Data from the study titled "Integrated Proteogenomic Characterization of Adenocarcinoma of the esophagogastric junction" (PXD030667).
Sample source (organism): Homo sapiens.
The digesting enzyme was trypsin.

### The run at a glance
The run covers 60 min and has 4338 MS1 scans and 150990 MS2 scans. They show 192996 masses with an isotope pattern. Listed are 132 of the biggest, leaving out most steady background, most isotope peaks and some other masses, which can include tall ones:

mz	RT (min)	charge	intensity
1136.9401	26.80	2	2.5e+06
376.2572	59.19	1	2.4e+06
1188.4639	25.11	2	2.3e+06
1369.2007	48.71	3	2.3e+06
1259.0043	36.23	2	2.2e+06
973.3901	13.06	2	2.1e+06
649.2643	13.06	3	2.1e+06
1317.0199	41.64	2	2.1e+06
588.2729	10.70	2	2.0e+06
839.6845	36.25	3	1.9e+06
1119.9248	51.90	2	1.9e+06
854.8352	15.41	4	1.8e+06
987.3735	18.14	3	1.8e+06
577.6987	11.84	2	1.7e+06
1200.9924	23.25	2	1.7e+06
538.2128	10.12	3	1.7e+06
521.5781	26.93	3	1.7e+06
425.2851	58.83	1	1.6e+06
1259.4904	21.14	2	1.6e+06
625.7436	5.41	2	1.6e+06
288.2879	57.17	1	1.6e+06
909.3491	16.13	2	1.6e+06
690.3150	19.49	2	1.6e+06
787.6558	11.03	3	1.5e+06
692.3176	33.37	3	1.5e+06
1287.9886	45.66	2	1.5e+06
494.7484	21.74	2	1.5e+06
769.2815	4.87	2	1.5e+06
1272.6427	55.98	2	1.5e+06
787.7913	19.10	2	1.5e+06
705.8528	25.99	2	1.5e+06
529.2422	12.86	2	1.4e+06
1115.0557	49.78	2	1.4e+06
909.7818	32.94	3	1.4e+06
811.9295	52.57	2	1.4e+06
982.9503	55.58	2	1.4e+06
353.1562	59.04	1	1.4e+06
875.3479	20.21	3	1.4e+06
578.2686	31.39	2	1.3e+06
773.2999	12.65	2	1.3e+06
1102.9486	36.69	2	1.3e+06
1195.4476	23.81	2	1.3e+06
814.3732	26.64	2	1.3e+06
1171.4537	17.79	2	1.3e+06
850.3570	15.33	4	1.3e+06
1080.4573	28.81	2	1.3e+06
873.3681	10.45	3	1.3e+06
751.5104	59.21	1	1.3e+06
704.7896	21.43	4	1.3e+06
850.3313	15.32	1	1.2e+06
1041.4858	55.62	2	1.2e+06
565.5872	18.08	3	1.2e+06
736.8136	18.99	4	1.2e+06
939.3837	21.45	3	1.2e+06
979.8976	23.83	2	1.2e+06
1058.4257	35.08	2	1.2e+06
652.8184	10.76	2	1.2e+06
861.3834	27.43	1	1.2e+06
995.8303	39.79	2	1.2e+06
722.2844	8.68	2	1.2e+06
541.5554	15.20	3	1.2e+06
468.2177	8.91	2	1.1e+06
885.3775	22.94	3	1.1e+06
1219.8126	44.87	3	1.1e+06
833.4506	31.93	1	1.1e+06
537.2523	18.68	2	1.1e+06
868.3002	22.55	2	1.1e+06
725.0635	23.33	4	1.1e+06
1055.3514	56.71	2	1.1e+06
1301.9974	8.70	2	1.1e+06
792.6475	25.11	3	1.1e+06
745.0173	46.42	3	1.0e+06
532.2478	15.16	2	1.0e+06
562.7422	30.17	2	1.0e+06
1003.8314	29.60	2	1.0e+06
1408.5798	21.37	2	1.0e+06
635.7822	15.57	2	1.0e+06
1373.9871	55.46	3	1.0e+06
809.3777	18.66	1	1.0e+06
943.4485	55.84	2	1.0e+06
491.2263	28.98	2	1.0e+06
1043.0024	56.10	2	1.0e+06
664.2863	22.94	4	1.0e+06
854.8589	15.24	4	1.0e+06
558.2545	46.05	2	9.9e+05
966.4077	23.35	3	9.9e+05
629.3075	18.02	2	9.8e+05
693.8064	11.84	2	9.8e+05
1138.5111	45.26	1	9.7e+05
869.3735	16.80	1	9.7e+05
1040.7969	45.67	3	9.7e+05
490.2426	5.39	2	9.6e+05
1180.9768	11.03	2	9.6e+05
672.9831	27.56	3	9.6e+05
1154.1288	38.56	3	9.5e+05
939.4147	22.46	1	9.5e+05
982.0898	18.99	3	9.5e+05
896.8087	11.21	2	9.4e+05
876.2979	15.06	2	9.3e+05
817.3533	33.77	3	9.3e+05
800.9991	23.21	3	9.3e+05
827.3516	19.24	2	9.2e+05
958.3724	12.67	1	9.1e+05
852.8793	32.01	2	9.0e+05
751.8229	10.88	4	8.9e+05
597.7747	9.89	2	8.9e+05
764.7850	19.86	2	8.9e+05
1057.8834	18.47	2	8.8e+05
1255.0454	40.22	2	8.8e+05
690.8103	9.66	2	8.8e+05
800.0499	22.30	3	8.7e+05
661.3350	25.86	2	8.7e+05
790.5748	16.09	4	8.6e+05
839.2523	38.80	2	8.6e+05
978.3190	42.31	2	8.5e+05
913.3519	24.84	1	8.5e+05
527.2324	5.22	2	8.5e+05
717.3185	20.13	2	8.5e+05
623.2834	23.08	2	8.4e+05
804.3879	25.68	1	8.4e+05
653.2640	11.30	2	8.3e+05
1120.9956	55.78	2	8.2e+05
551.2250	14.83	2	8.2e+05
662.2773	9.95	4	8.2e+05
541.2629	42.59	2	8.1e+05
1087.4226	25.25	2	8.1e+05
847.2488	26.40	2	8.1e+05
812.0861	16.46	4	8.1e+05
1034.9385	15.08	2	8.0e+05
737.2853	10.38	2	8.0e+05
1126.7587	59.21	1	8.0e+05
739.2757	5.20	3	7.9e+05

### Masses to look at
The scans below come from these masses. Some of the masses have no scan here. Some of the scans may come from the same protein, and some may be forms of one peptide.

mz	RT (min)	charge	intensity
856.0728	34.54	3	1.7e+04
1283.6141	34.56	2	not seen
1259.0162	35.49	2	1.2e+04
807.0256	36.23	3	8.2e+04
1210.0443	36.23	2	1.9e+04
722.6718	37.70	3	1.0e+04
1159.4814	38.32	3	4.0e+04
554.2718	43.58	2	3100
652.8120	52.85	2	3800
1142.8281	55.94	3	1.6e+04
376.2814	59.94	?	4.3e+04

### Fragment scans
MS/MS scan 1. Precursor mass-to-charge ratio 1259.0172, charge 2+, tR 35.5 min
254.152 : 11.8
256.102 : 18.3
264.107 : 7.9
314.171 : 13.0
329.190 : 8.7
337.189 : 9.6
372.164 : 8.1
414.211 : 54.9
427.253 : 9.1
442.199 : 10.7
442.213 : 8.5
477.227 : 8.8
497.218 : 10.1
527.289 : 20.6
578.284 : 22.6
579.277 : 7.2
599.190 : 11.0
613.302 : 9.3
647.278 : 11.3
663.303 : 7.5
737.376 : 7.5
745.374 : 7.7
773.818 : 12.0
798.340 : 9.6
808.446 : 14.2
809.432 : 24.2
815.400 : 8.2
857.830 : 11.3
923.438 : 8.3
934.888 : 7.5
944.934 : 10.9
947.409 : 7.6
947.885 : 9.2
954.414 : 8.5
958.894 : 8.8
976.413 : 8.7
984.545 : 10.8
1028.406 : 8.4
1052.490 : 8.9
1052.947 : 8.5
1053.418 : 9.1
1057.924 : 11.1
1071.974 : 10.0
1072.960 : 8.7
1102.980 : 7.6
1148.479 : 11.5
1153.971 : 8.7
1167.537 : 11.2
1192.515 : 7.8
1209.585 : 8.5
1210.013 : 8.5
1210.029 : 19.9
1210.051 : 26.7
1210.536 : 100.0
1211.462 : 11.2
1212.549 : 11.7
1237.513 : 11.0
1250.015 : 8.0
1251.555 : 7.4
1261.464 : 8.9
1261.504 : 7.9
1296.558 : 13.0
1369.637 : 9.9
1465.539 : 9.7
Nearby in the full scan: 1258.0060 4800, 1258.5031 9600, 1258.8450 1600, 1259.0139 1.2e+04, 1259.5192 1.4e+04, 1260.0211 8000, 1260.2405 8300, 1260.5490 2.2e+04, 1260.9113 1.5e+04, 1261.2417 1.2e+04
Ions assigned: b3+ = 414.211; b4+ = 527.289; precursor-H3PO4++ = 1210.029; y10+ = 1296.558; b12+ = 1465.539; y8+ = 1052.490; y7+ = 923.438; precursor-H2O++ = 1250.015
Possible identities:
  IYHLPDAES[Phospho]DEDEDFKEQTR - 90%
From: Septin-2 (SEPTIN2, Q15019)

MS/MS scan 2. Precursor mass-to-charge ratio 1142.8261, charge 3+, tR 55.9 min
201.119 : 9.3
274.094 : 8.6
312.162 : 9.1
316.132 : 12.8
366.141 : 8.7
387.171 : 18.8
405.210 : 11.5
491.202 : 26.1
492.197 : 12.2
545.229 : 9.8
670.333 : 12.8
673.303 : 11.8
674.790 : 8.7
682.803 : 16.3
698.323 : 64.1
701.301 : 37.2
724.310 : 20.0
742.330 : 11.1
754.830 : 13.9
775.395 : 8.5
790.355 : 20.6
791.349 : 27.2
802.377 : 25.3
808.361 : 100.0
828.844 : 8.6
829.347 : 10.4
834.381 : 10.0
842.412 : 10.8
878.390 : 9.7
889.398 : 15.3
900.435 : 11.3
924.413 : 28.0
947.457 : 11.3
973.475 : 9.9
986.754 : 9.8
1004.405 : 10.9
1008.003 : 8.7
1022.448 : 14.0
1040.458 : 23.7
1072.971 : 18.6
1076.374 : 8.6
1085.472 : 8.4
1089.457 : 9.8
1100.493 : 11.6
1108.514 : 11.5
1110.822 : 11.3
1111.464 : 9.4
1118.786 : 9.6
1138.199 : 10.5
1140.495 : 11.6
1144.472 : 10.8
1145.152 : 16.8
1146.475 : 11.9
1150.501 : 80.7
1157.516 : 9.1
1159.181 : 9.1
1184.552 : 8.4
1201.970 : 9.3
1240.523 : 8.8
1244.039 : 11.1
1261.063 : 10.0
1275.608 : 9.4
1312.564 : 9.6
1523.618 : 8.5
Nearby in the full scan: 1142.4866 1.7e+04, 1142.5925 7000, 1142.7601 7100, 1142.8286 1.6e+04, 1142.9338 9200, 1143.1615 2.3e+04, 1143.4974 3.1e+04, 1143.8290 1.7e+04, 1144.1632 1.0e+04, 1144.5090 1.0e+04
Ions assigned: b8+ = 808.361; b12+ = 1150.501; y7+ = 802.377; b8-H2O+ = 790.355; b3+ = 405.210
Possible identities:
  LYQSAGGMPGGMPGGFPGGGAPPSGGAS[Phospho]SGPTIEEVD - 30%
  LYQSAGGMPGGMPGGFPGGGAPPSGGASS[Phospho]GPTIEEVD - 25%
From: Heat shock cognate 71 kDa protein (HSPA8, P11142), if the peptide is right

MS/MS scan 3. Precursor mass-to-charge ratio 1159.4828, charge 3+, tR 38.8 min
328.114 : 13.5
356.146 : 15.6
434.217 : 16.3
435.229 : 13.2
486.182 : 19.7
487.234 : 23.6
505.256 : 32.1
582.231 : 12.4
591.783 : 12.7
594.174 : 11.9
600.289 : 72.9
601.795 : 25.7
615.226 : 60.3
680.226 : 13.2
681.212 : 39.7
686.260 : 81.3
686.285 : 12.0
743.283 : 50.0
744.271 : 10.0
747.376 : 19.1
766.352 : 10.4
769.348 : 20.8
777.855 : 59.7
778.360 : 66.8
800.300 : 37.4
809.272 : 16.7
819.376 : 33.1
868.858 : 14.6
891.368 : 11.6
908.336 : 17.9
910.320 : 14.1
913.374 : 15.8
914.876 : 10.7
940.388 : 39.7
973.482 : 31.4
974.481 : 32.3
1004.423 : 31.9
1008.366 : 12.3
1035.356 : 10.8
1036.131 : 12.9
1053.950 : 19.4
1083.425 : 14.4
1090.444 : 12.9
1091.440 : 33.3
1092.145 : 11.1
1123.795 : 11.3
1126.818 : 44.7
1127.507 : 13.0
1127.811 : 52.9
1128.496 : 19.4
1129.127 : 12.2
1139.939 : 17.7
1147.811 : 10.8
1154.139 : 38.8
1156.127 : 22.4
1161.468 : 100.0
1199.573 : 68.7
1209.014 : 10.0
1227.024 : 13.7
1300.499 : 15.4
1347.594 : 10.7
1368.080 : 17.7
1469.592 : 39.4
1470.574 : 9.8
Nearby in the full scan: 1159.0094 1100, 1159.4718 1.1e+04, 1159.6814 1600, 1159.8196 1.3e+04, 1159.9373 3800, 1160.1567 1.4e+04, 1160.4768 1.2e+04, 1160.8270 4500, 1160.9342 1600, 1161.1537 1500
Ions assigned: b7+ = 686.260; y11++ = 600.289; y11+ = 1199.573; y14++ iso1 = 778.360; b6+ = 615.226; y14++ = 777.855; b8+ = 743.283; precursor-H3PO4+++ = 1126.818; y17++ = 940.388; b16+ = 1469.592; b9+ = 800.300; y15-H3PO4++ = 819.376; y9+ iso1 = 974.481; y5+ = 505.256; y18++ = 1004.423; y9+ = 973.482; y9++ = 487.234; y14-NH3++ = 769.348; b5+ = 486.182; y19++ = 1053.950; y7+ = 747.376; y4+ = 434.217; int(PEE) = 356.146; b12+ = 1083.425; int(DPD) = 328.114; y11-NH3++ = 591.783; b11-H2O+ = 1008.366
Possible identities:
  ASDPDEAGGPEGSEAVQSGT[Phospho]PEEPEPELEAEASK - 80%
  ASDPDEAGGPEGSEAVQS[Phospho]GTPEEPEPELEAEASK - 5%
From: Nucleolar protein 3 (NOL3, O60936)

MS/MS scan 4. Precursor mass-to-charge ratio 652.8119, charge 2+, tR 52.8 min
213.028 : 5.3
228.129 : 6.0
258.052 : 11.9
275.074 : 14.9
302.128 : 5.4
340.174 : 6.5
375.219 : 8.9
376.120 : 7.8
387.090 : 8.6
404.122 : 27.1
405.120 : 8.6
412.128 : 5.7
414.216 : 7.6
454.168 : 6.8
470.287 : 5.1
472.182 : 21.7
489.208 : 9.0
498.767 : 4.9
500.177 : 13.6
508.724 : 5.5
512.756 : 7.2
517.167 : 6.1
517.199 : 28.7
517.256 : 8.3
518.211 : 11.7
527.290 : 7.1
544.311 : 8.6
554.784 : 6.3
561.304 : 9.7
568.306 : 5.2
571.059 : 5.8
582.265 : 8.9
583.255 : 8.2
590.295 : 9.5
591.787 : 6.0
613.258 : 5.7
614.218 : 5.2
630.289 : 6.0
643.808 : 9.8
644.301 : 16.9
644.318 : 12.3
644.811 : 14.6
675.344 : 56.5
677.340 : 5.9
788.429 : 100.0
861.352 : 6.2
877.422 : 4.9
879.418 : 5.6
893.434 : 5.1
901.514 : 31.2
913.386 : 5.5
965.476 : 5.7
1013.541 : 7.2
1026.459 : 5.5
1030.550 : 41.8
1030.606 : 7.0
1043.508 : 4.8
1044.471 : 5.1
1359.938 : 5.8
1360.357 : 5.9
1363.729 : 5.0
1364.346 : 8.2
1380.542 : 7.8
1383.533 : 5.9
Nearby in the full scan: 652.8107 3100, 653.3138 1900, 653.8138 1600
Ions assigned: y6+ = 788.429; y5+ = 675.344; y8+ = 1030.550; y7+ = 901.514; b4+ = 517.199; b3+ = 404.122; precursor-NH3++ = 644.301; b4-NH3+ = 500.177; b2-NH3+ = 258.052; precursor-H2O++ = 643.808; y4+ = 561.304; a4+ = 489.208; y3+ = 375.219; b3-NH3+ = 387.090; int(INW) = 414.216; y8-NH3+ = 1013.541; b5+ = 630.289; b5-NH3+ = 613.258; b7-NH3+ = 913.386; b8-NH3+ = 1026.459; b8+ = 1043.508
Possible identities:
  C[Carbamidomethyl]NEIINWLDK - 99%
From: Heat shock cognate 71 kDa protein (HSPA8, P11142)

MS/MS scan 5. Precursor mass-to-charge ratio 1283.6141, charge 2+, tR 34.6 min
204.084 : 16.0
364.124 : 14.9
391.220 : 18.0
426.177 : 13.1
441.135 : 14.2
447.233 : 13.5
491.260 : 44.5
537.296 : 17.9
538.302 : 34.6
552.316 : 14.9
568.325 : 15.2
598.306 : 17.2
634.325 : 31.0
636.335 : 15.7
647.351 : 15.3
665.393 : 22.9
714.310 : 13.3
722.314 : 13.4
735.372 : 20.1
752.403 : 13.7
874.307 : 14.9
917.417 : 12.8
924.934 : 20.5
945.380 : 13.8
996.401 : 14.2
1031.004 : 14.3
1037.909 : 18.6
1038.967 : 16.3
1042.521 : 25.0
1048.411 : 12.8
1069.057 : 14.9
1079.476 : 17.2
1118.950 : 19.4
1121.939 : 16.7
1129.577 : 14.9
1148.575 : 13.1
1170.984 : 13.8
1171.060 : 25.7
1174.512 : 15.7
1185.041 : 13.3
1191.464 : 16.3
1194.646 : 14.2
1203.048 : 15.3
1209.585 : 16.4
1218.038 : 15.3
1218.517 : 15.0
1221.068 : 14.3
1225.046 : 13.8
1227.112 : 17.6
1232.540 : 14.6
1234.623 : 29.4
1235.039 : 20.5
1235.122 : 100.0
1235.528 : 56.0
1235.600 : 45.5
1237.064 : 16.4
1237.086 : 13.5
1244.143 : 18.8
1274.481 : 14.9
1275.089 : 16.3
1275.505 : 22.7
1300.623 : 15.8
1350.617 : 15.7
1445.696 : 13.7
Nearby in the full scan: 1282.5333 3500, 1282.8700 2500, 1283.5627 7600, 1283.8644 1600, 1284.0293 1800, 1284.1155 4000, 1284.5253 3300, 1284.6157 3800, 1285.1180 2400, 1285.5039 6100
Ions assigned: y4+ = 491.260; b5+ = 634.325; precursor-H3PO4++ = 1234.623; b6-H3PO4+ = 665.393; precursor-NH3++ = 1275.089; y6+ = 647.351; y20++ = 1031.004
Possible identities:
  KT[Phospho]PVKEPNSENVDISSGGGVTGWK - 50%
  KTPVKEPNS[Phospho]ENVDISSGGGVTGWK - 5%
From: Ras-related protein Rab-10 (RAB10, P61026), if the peptide is right

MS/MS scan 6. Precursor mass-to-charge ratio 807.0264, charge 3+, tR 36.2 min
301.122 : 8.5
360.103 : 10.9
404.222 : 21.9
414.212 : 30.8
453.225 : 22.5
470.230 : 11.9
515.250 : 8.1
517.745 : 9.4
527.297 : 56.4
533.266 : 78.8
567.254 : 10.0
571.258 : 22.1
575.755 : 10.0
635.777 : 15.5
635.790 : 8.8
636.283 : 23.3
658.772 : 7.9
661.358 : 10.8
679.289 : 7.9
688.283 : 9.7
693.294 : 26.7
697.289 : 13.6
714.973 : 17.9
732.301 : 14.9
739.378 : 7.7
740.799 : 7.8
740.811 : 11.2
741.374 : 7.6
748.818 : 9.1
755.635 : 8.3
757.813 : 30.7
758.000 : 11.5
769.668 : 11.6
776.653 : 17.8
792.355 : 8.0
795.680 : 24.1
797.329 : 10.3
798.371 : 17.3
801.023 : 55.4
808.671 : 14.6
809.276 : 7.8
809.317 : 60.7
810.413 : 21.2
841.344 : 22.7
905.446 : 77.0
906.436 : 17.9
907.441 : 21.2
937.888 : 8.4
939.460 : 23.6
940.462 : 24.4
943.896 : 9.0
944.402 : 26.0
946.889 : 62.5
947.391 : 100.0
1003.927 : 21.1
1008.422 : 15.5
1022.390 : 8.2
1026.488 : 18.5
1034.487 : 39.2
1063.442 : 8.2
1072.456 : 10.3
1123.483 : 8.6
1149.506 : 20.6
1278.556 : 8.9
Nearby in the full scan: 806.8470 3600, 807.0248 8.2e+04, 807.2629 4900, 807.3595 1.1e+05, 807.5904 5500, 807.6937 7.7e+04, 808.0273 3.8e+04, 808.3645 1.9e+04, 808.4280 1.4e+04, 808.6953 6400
Ions assigned: y16++ iso1 = 947.391; y4+ = 533.266; y7+ = 905.446; y16++ = 946.889; b4+ = 527.297; precursor-H2O+++ = 801.023; y8+ = 1034.487; b3+ = 414.212; b13++ = 757.813; b12++ = 693.294; b8+ iso1 = 940.462; b8+ = 939.460; b11++ iso1 = 636.283; y7++ = 453.225; b10++ = 571.258; y3+ = 404.222; b7+ = 810.413; y9+ = 1149.506; b9+ = 1026.488; y18+++ = 714.973; b11++ = 635.777; b17++ = 1008.422; y12-NH3++ = 732.301; y11++ = 697.289; b8++ = 470.230; y12++ = 740.811; int(DED) = 360.103; y5+ = 661.358; b18++ = 1072.456; b14-H2O++ = 797.329; y11-H2O++ = 688.283; y8++ = 517.745; b13-H2O++ = 748.818; b16++ = 943.896; y10+ = 1278.556; b10-H2O+ = 1123.483; y16-H2O++ = 937.888; b18-H2O++ = 1063.442; y4-H2O+ = 515.250; b6+ = 739.378
Possible identities:
  IYHLPDAESDEDED[Dehydrated]FKEQTR - 85%
From: Septin-2 (SEPTIN2, Q15019)

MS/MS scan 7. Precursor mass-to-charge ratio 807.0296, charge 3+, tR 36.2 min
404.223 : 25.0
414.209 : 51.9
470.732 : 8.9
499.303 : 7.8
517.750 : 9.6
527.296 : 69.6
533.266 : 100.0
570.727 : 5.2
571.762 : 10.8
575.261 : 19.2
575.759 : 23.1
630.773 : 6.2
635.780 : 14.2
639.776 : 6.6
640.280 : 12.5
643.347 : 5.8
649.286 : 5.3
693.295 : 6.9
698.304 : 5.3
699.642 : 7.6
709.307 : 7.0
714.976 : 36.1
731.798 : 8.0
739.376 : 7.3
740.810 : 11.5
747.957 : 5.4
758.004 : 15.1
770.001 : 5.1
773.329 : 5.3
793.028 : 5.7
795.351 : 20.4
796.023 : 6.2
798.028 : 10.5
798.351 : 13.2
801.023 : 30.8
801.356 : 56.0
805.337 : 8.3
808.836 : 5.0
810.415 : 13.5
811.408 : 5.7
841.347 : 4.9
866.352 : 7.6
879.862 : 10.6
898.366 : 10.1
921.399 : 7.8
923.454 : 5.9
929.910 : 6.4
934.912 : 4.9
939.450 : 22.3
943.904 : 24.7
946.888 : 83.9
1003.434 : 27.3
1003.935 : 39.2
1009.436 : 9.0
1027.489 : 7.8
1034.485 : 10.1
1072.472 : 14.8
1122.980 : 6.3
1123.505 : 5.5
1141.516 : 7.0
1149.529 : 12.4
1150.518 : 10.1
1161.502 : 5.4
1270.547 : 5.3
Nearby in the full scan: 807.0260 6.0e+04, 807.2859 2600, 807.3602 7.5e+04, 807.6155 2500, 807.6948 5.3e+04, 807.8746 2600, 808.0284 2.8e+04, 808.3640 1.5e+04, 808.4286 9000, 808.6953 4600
The same precursor as scan 6 and at about the same time. A modification may sit on another residue here, which would move the fragments between the two sites. Shared peaks include scan 6's y3+, y4+, y8+, y8++, y9+, y12++, y16++ and y18+++.
Ions assigned: y4+ = 533.266; y16++ = 946.888; b4+ = 527.296; precursor-NH3+++ = 801.356; b3+ = 414.209; y17++ iso1 = 1003.935; y18+++ = 714.976; precursor-H2O+++ = 801.023; y17++ = 1003.434; y3+ = 404.223; b16++ = 943.904; y9++ iso1 = 575.759; b8+ = 939.450; y9++ = 575.261; b18++ = 1072.472; b11++ = 635.780; b7+ = 810.415; y9+ = 1149.529; y12++ = 740.810; b15++ = 879.862; y8+ = 1034.485; y15++ = 898.366; y8++ = 517.750; y13++ = 805.337; y12-H2O++ = 731.798; a4+ = 499.303; b6+ = 739.376; b10+ = 1141.516; b12++ = 693.295; y10++ = 639.776; b19++ = 1122.980; y10-H2O++ = 630.773; y7+ = 923.454; y5-H2O+ = 643.347; b10-H2O+ = 1123.505; b11+ = 1270.547; b16-H2O++ = 934.912
Possible identities:
  IYHLPDAESDEDE[Dehydrated]DFKEQTR - 80%
  IYHLPDAESDEDED[Dehydrated]FKEQTR - 5%
From: Septin-2 (SEPTIN2, Q15019)

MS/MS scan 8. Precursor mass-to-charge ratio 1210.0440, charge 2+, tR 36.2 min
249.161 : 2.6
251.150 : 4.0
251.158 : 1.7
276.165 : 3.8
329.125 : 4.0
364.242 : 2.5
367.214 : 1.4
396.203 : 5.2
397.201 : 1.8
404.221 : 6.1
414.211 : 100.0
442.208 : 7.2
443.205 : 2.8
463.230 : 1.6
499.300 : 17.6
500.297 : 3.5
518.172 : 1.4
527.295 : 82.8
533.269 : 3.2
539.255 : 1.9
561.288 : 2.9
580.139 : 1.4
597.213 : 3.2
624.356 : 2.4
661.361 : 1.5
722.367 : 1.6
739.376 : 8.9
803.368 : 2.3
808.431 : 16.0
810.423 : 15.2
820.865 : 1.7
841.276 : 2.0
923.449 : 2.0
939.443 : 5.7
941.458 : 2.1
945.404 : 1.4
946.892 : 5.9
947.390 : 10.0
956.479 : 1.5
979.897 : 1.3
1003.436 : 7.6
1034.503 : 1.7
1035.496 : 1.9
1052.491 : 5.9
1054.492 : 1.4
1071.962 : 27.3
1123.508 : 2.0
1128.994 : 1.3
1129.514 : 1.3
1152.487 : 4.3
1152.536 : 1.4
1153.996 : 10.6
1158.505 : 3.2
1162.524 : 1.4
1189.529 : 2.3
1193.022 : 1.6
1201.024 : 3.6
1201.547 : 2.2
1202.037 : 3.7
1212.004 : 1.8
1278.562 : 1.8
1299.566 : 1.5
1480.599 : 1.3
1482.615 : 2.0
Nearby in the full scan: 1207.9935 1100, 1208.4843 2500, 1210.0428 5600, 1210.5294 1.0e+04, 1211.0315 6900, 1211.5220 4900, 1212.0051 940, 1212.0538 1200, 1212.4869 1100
The same neutral mass as scan 6, at another charge and at about the same time. A modification may sit on another residue here, which would move the fragments between the two sites. Shared peaks include scan 6's b4+, b6+, b7+, b8+, y3+, y4+, y5+ and y16++.
Ions assigned: b3+ = 414.211; b4+ = 527.295; y18++ = 1071.962; a4+ = 499.300; y6+ = 808.431; b7+ = 810.423; y16++ iso1 = 947.390; b6+ = 739.376; y17++ = 1003.436; y3+ = 404.221; y16++ = 946.892; y8+ = 1052.491; b8+ = 939.443; b3-H2O+ = 396.203; int(HL) = 251.150; y2+ = 276.165; precursor-H2O++ = 1201.024; y4+ = 533.269; int(PDAES[Dehydrated]D) = 597.213; a2+ = 249.161; b5+ = 624.356; precursor-NH3++ = 1201.547; y7+ = 923.449; b10+ = 1123.508; y10-H2O+ = 1278.562; y8-H2O+ = 1034.503; int(HLPD) = 463.230; y5+ = 661.361; y12+ = 1480.599
Possible identities:
  IYHLPDAES[Dehydrated]DEDEDFKEQTR - 50%
  IYHLPDAESDED[Dehydrated]EDFKEQTR - 15%
  IYHLPDAESDE[Dehydrated]DEDFKEQTR - 15%
  IYHLPDAESD[Dehydrated]EDEDFKEQTR - 10%
From: Septin-2 (SEPTIN2, Q15019)

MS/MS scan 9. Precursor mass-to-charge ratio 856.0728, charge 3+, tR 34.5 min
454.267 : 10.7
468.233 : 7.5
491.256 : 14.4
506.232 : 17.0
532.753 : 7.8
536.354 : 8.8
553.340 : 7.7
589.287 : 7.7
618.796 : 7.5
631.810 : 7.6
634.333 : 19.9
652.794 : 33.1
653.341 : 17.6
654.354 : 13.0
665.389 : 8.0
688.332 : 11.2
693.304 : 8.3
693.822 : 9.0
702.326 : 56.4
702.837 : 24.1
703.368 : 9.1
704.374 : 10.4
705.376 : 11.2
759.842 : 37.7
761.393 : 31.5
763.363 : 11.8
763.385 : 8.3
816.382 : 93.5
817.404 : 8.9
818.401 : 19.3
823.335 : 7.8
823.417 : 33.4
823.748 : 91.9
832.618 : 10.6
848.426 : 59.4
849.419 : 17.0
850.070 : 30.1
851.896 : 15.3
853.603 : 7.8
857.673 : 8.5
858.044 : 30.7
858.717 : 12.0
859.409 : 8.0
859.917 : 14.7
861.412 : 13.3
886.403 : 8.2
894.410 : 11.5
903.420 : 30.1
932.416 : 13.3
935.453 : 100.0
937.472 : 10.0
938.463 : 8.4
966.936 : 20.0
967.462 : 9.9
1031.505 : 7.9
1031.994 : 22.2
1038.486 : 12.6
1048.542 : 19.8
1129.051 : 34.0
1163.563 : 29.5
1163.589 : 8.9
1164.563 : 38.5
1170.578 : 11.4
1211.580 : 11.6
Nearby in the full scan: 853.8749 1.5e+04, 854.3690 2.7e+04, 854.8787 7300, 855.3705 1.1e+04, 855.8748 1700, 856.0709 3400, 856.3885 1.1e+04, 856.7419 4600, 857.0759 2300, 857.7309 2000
Ions assigned: y10+ = 935.453; b14++ = 816.382; precursor-H3PO4+++ iso1 = 823.748; y9+ = 848.426; b12++ = 702.326; y12+ iso1 = 1164.563; b13++ = 759.842; y22++ = 1129.051; precursor-H3PO4+++ = 823.417; b11++ = 652.794; y8+ = 761.393; precursor-H2O+++ = 850.070; b16++ = 903.420; y12+ = 1163.563; y19++ = 966.936; b5+ = 634.333; y11+ = 1048.542; b12-H3PO4++ = 653.341; b4+ = 506.232; b15++ = 859.917; y4+ = 491.256; b20++ = 1038.486; b16-H2O++ = 894.410; y23-H3PO4++ = 1170.578; int(PVKE) = 454.267; y7+ = 704.374; b12-NH3++ = 693.822; b5-H3PO4+ = 536.354; b6+ = 763.385; b6-H3PO4+ = 665.389; y11-NH3+ = 1031.505; y13++ = 631.810; y10++ = 468.233
Possible identities:
  KT[Phospho]PVKEPNSENVDISSGGGVTGWK - 99%
From: Ras-related protein Rab-10 (RAB10, P61026)

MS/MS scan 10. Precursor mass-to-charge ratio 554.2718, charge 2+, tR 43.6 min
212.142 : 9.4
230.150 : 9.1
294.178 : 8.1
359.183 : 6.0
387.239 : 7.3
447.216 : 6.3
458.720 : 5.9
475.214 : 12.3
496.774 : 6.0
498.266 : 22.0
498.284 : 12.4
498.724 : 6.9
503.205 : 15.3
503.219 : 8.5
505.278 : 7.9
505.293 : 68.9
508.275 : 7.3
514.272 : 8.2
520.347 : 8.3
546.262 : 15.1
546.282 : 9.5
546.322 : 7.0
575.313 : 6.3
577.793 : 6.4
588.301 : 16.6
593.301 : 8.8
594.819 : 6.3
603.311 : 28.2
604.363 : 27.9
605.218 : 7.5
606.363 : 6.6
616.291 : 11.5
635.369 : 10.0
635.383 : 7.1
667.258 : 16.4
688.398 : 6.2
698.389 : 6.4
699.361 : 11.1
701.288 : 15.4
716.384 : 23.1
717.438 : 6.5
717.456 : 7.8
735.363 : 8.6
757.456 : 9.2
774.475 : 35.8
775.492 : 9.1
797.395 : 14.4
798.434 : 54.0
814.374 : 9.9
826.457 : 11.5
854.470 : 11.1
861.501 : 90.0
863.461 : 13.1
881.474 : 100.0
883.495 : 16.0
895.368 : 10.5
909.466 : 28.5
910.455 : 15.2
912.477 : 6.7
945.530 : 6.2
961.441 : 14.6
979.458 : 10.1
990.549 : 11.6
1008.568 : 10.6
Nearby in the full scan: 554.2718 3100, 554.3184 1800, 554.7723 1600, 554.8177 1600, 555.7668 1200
Ions assigned: y7-H3PO4+ = 881.474; precursor-H3PO4++ = 505.293; y6+ = 798.434; b5-H3PO4+ = 603.311; b6-H3PO4+ = 716.384; b5+ = 701.288; b7+ = 961.441; b7-H3PO4+ = 863.461; y7+ = 979.458; b6+ = 814.374; b2-H3PO4+ = 212.142; y4+ = 520.347; y2+ = 294.178; y5+ = 635.383
Possible identities:
  KT[Phospho]YDLLFK - 99%
From: Ras-related protein Rab-10 (RAB10, P61026)

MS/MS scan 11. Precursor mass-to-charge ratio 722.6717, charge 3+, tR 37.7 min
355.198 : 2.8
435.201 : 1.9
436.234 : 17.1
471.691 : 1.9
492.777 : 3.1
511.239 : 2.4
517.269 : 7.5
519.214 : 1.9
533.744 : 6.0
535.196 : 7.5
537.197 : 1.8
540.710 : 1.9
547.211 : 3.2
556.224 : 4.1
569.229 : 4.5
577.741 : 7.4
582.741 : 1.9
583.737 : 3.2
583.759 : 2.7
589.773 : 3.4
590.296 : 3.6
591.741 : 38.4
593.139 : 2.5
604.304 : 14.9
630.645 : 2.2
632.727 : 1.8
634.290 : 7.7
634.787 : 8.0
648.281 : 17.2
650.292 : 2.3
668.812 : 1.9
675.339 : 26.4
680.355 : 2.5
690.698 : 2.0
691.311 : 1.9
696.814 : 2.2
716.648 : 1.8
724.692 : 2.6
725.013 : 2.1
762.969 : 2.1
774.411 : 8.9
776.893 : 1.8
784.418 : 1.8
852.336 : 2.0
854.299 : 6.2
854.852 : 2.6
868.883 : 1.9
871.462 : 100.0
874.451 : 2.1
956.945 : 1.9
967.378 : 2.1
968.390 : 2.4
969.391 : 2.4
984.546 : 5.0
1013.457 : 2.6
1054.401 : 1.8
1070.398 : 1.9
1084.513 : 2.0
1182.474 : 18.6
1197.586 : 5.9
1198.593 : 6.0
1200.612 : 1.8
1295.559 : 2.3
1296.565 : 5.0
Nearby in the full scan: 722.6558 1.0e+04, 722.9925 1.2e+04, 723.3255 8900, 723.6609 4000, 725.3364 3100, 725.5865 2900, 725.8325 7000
Ions assigned: y9+ = 871.462; b11++ = 591.741; y7+ = 675.339; b11+ = 1182.474; b12++ = 648.281; y9++ = 436.234; y6+ = 604.304; y8+ = 774.411; y5+ = 517.269; b7+ = 854.299; b12-H3PO4+ iso1 = 1198.593; b12-H3PO4+ = 1197.586; y10+ = 984.546; b10++ = 556.224; b10-H2O++ = 547.211; y10++ = 492.777; int(PVAS) = 355.198; b10-H3PO4+ = 1013.457; b8+ iso2 = 969.391; b8+ iso1 = 968.390; b12+ = 1295.559; b13++ = 696.814; b8+ = 967.378; b11-H3PO4+ = 1084.513; b8-H3PO4++ = 435.201; b11-H2O++ = 582.741; y16-H2O++ = 776.893; b9+ = 1054.401
Possible identities:
  S[Phospho]SRGQEEISGALPVASPASSR - 50%
  SS[Phospho]RGQEEISGALPVASPASSR - 45%
From: Methionine synthase reductase (MTRR, Q9UBK8)

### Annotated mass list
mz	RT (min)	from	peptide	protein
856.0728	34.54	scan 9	KT[Phospho]PVKEPNSENVDISSGGGVTGWK	RAB10
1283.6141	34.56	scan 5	KT[Phospho]PVKEPNSENVDISSGGGVTGWK (uncertain)	RAB10, if the peptide is right
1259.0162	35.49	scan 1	IYHLPDAES[Phospho]DEDEDFKEQTR	SEPTIN2
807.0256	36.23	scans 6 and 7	IYHLPDAESDEDED[Dehydrated]FKEQTR	SEPTIN2
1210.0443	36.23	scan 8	IYHLPDAES[Dehydrated]DEDEDFKEQTR (site uncertain)	SEPTIN2
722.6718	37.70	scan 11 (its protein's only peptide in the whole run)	S[Phospho]SRGQEEISGALPVASPASSR (site uncertain)	MTRR (rests on one peptide)
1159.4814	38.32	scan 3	ASDPDEAGGPEGSEAVQSGT[Phospho]PEEPEPELEAEASK (site uncertain)	NOL3
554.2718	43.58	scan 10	KT[Phospho]YDLLFK	RAB10
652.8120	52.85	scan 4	C[Carbamidomethyl]NEIINWLDK	HSPA8
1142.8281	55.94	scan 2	LYQSAGGMPGGMPGGFPGGGAPPSGGAS[Phospho]SGPTIEEVD (only a guess)	HSPA8, if the peptide is right
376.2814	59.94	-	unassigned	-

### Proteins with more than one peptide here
- Scans 9 and 10: 2 peptides of Ras-related protein Rab-10 (RAB10, P61026). These scans cover residues 4-11 and 173-196 of its 200 residues. Scan 5 may belong here too.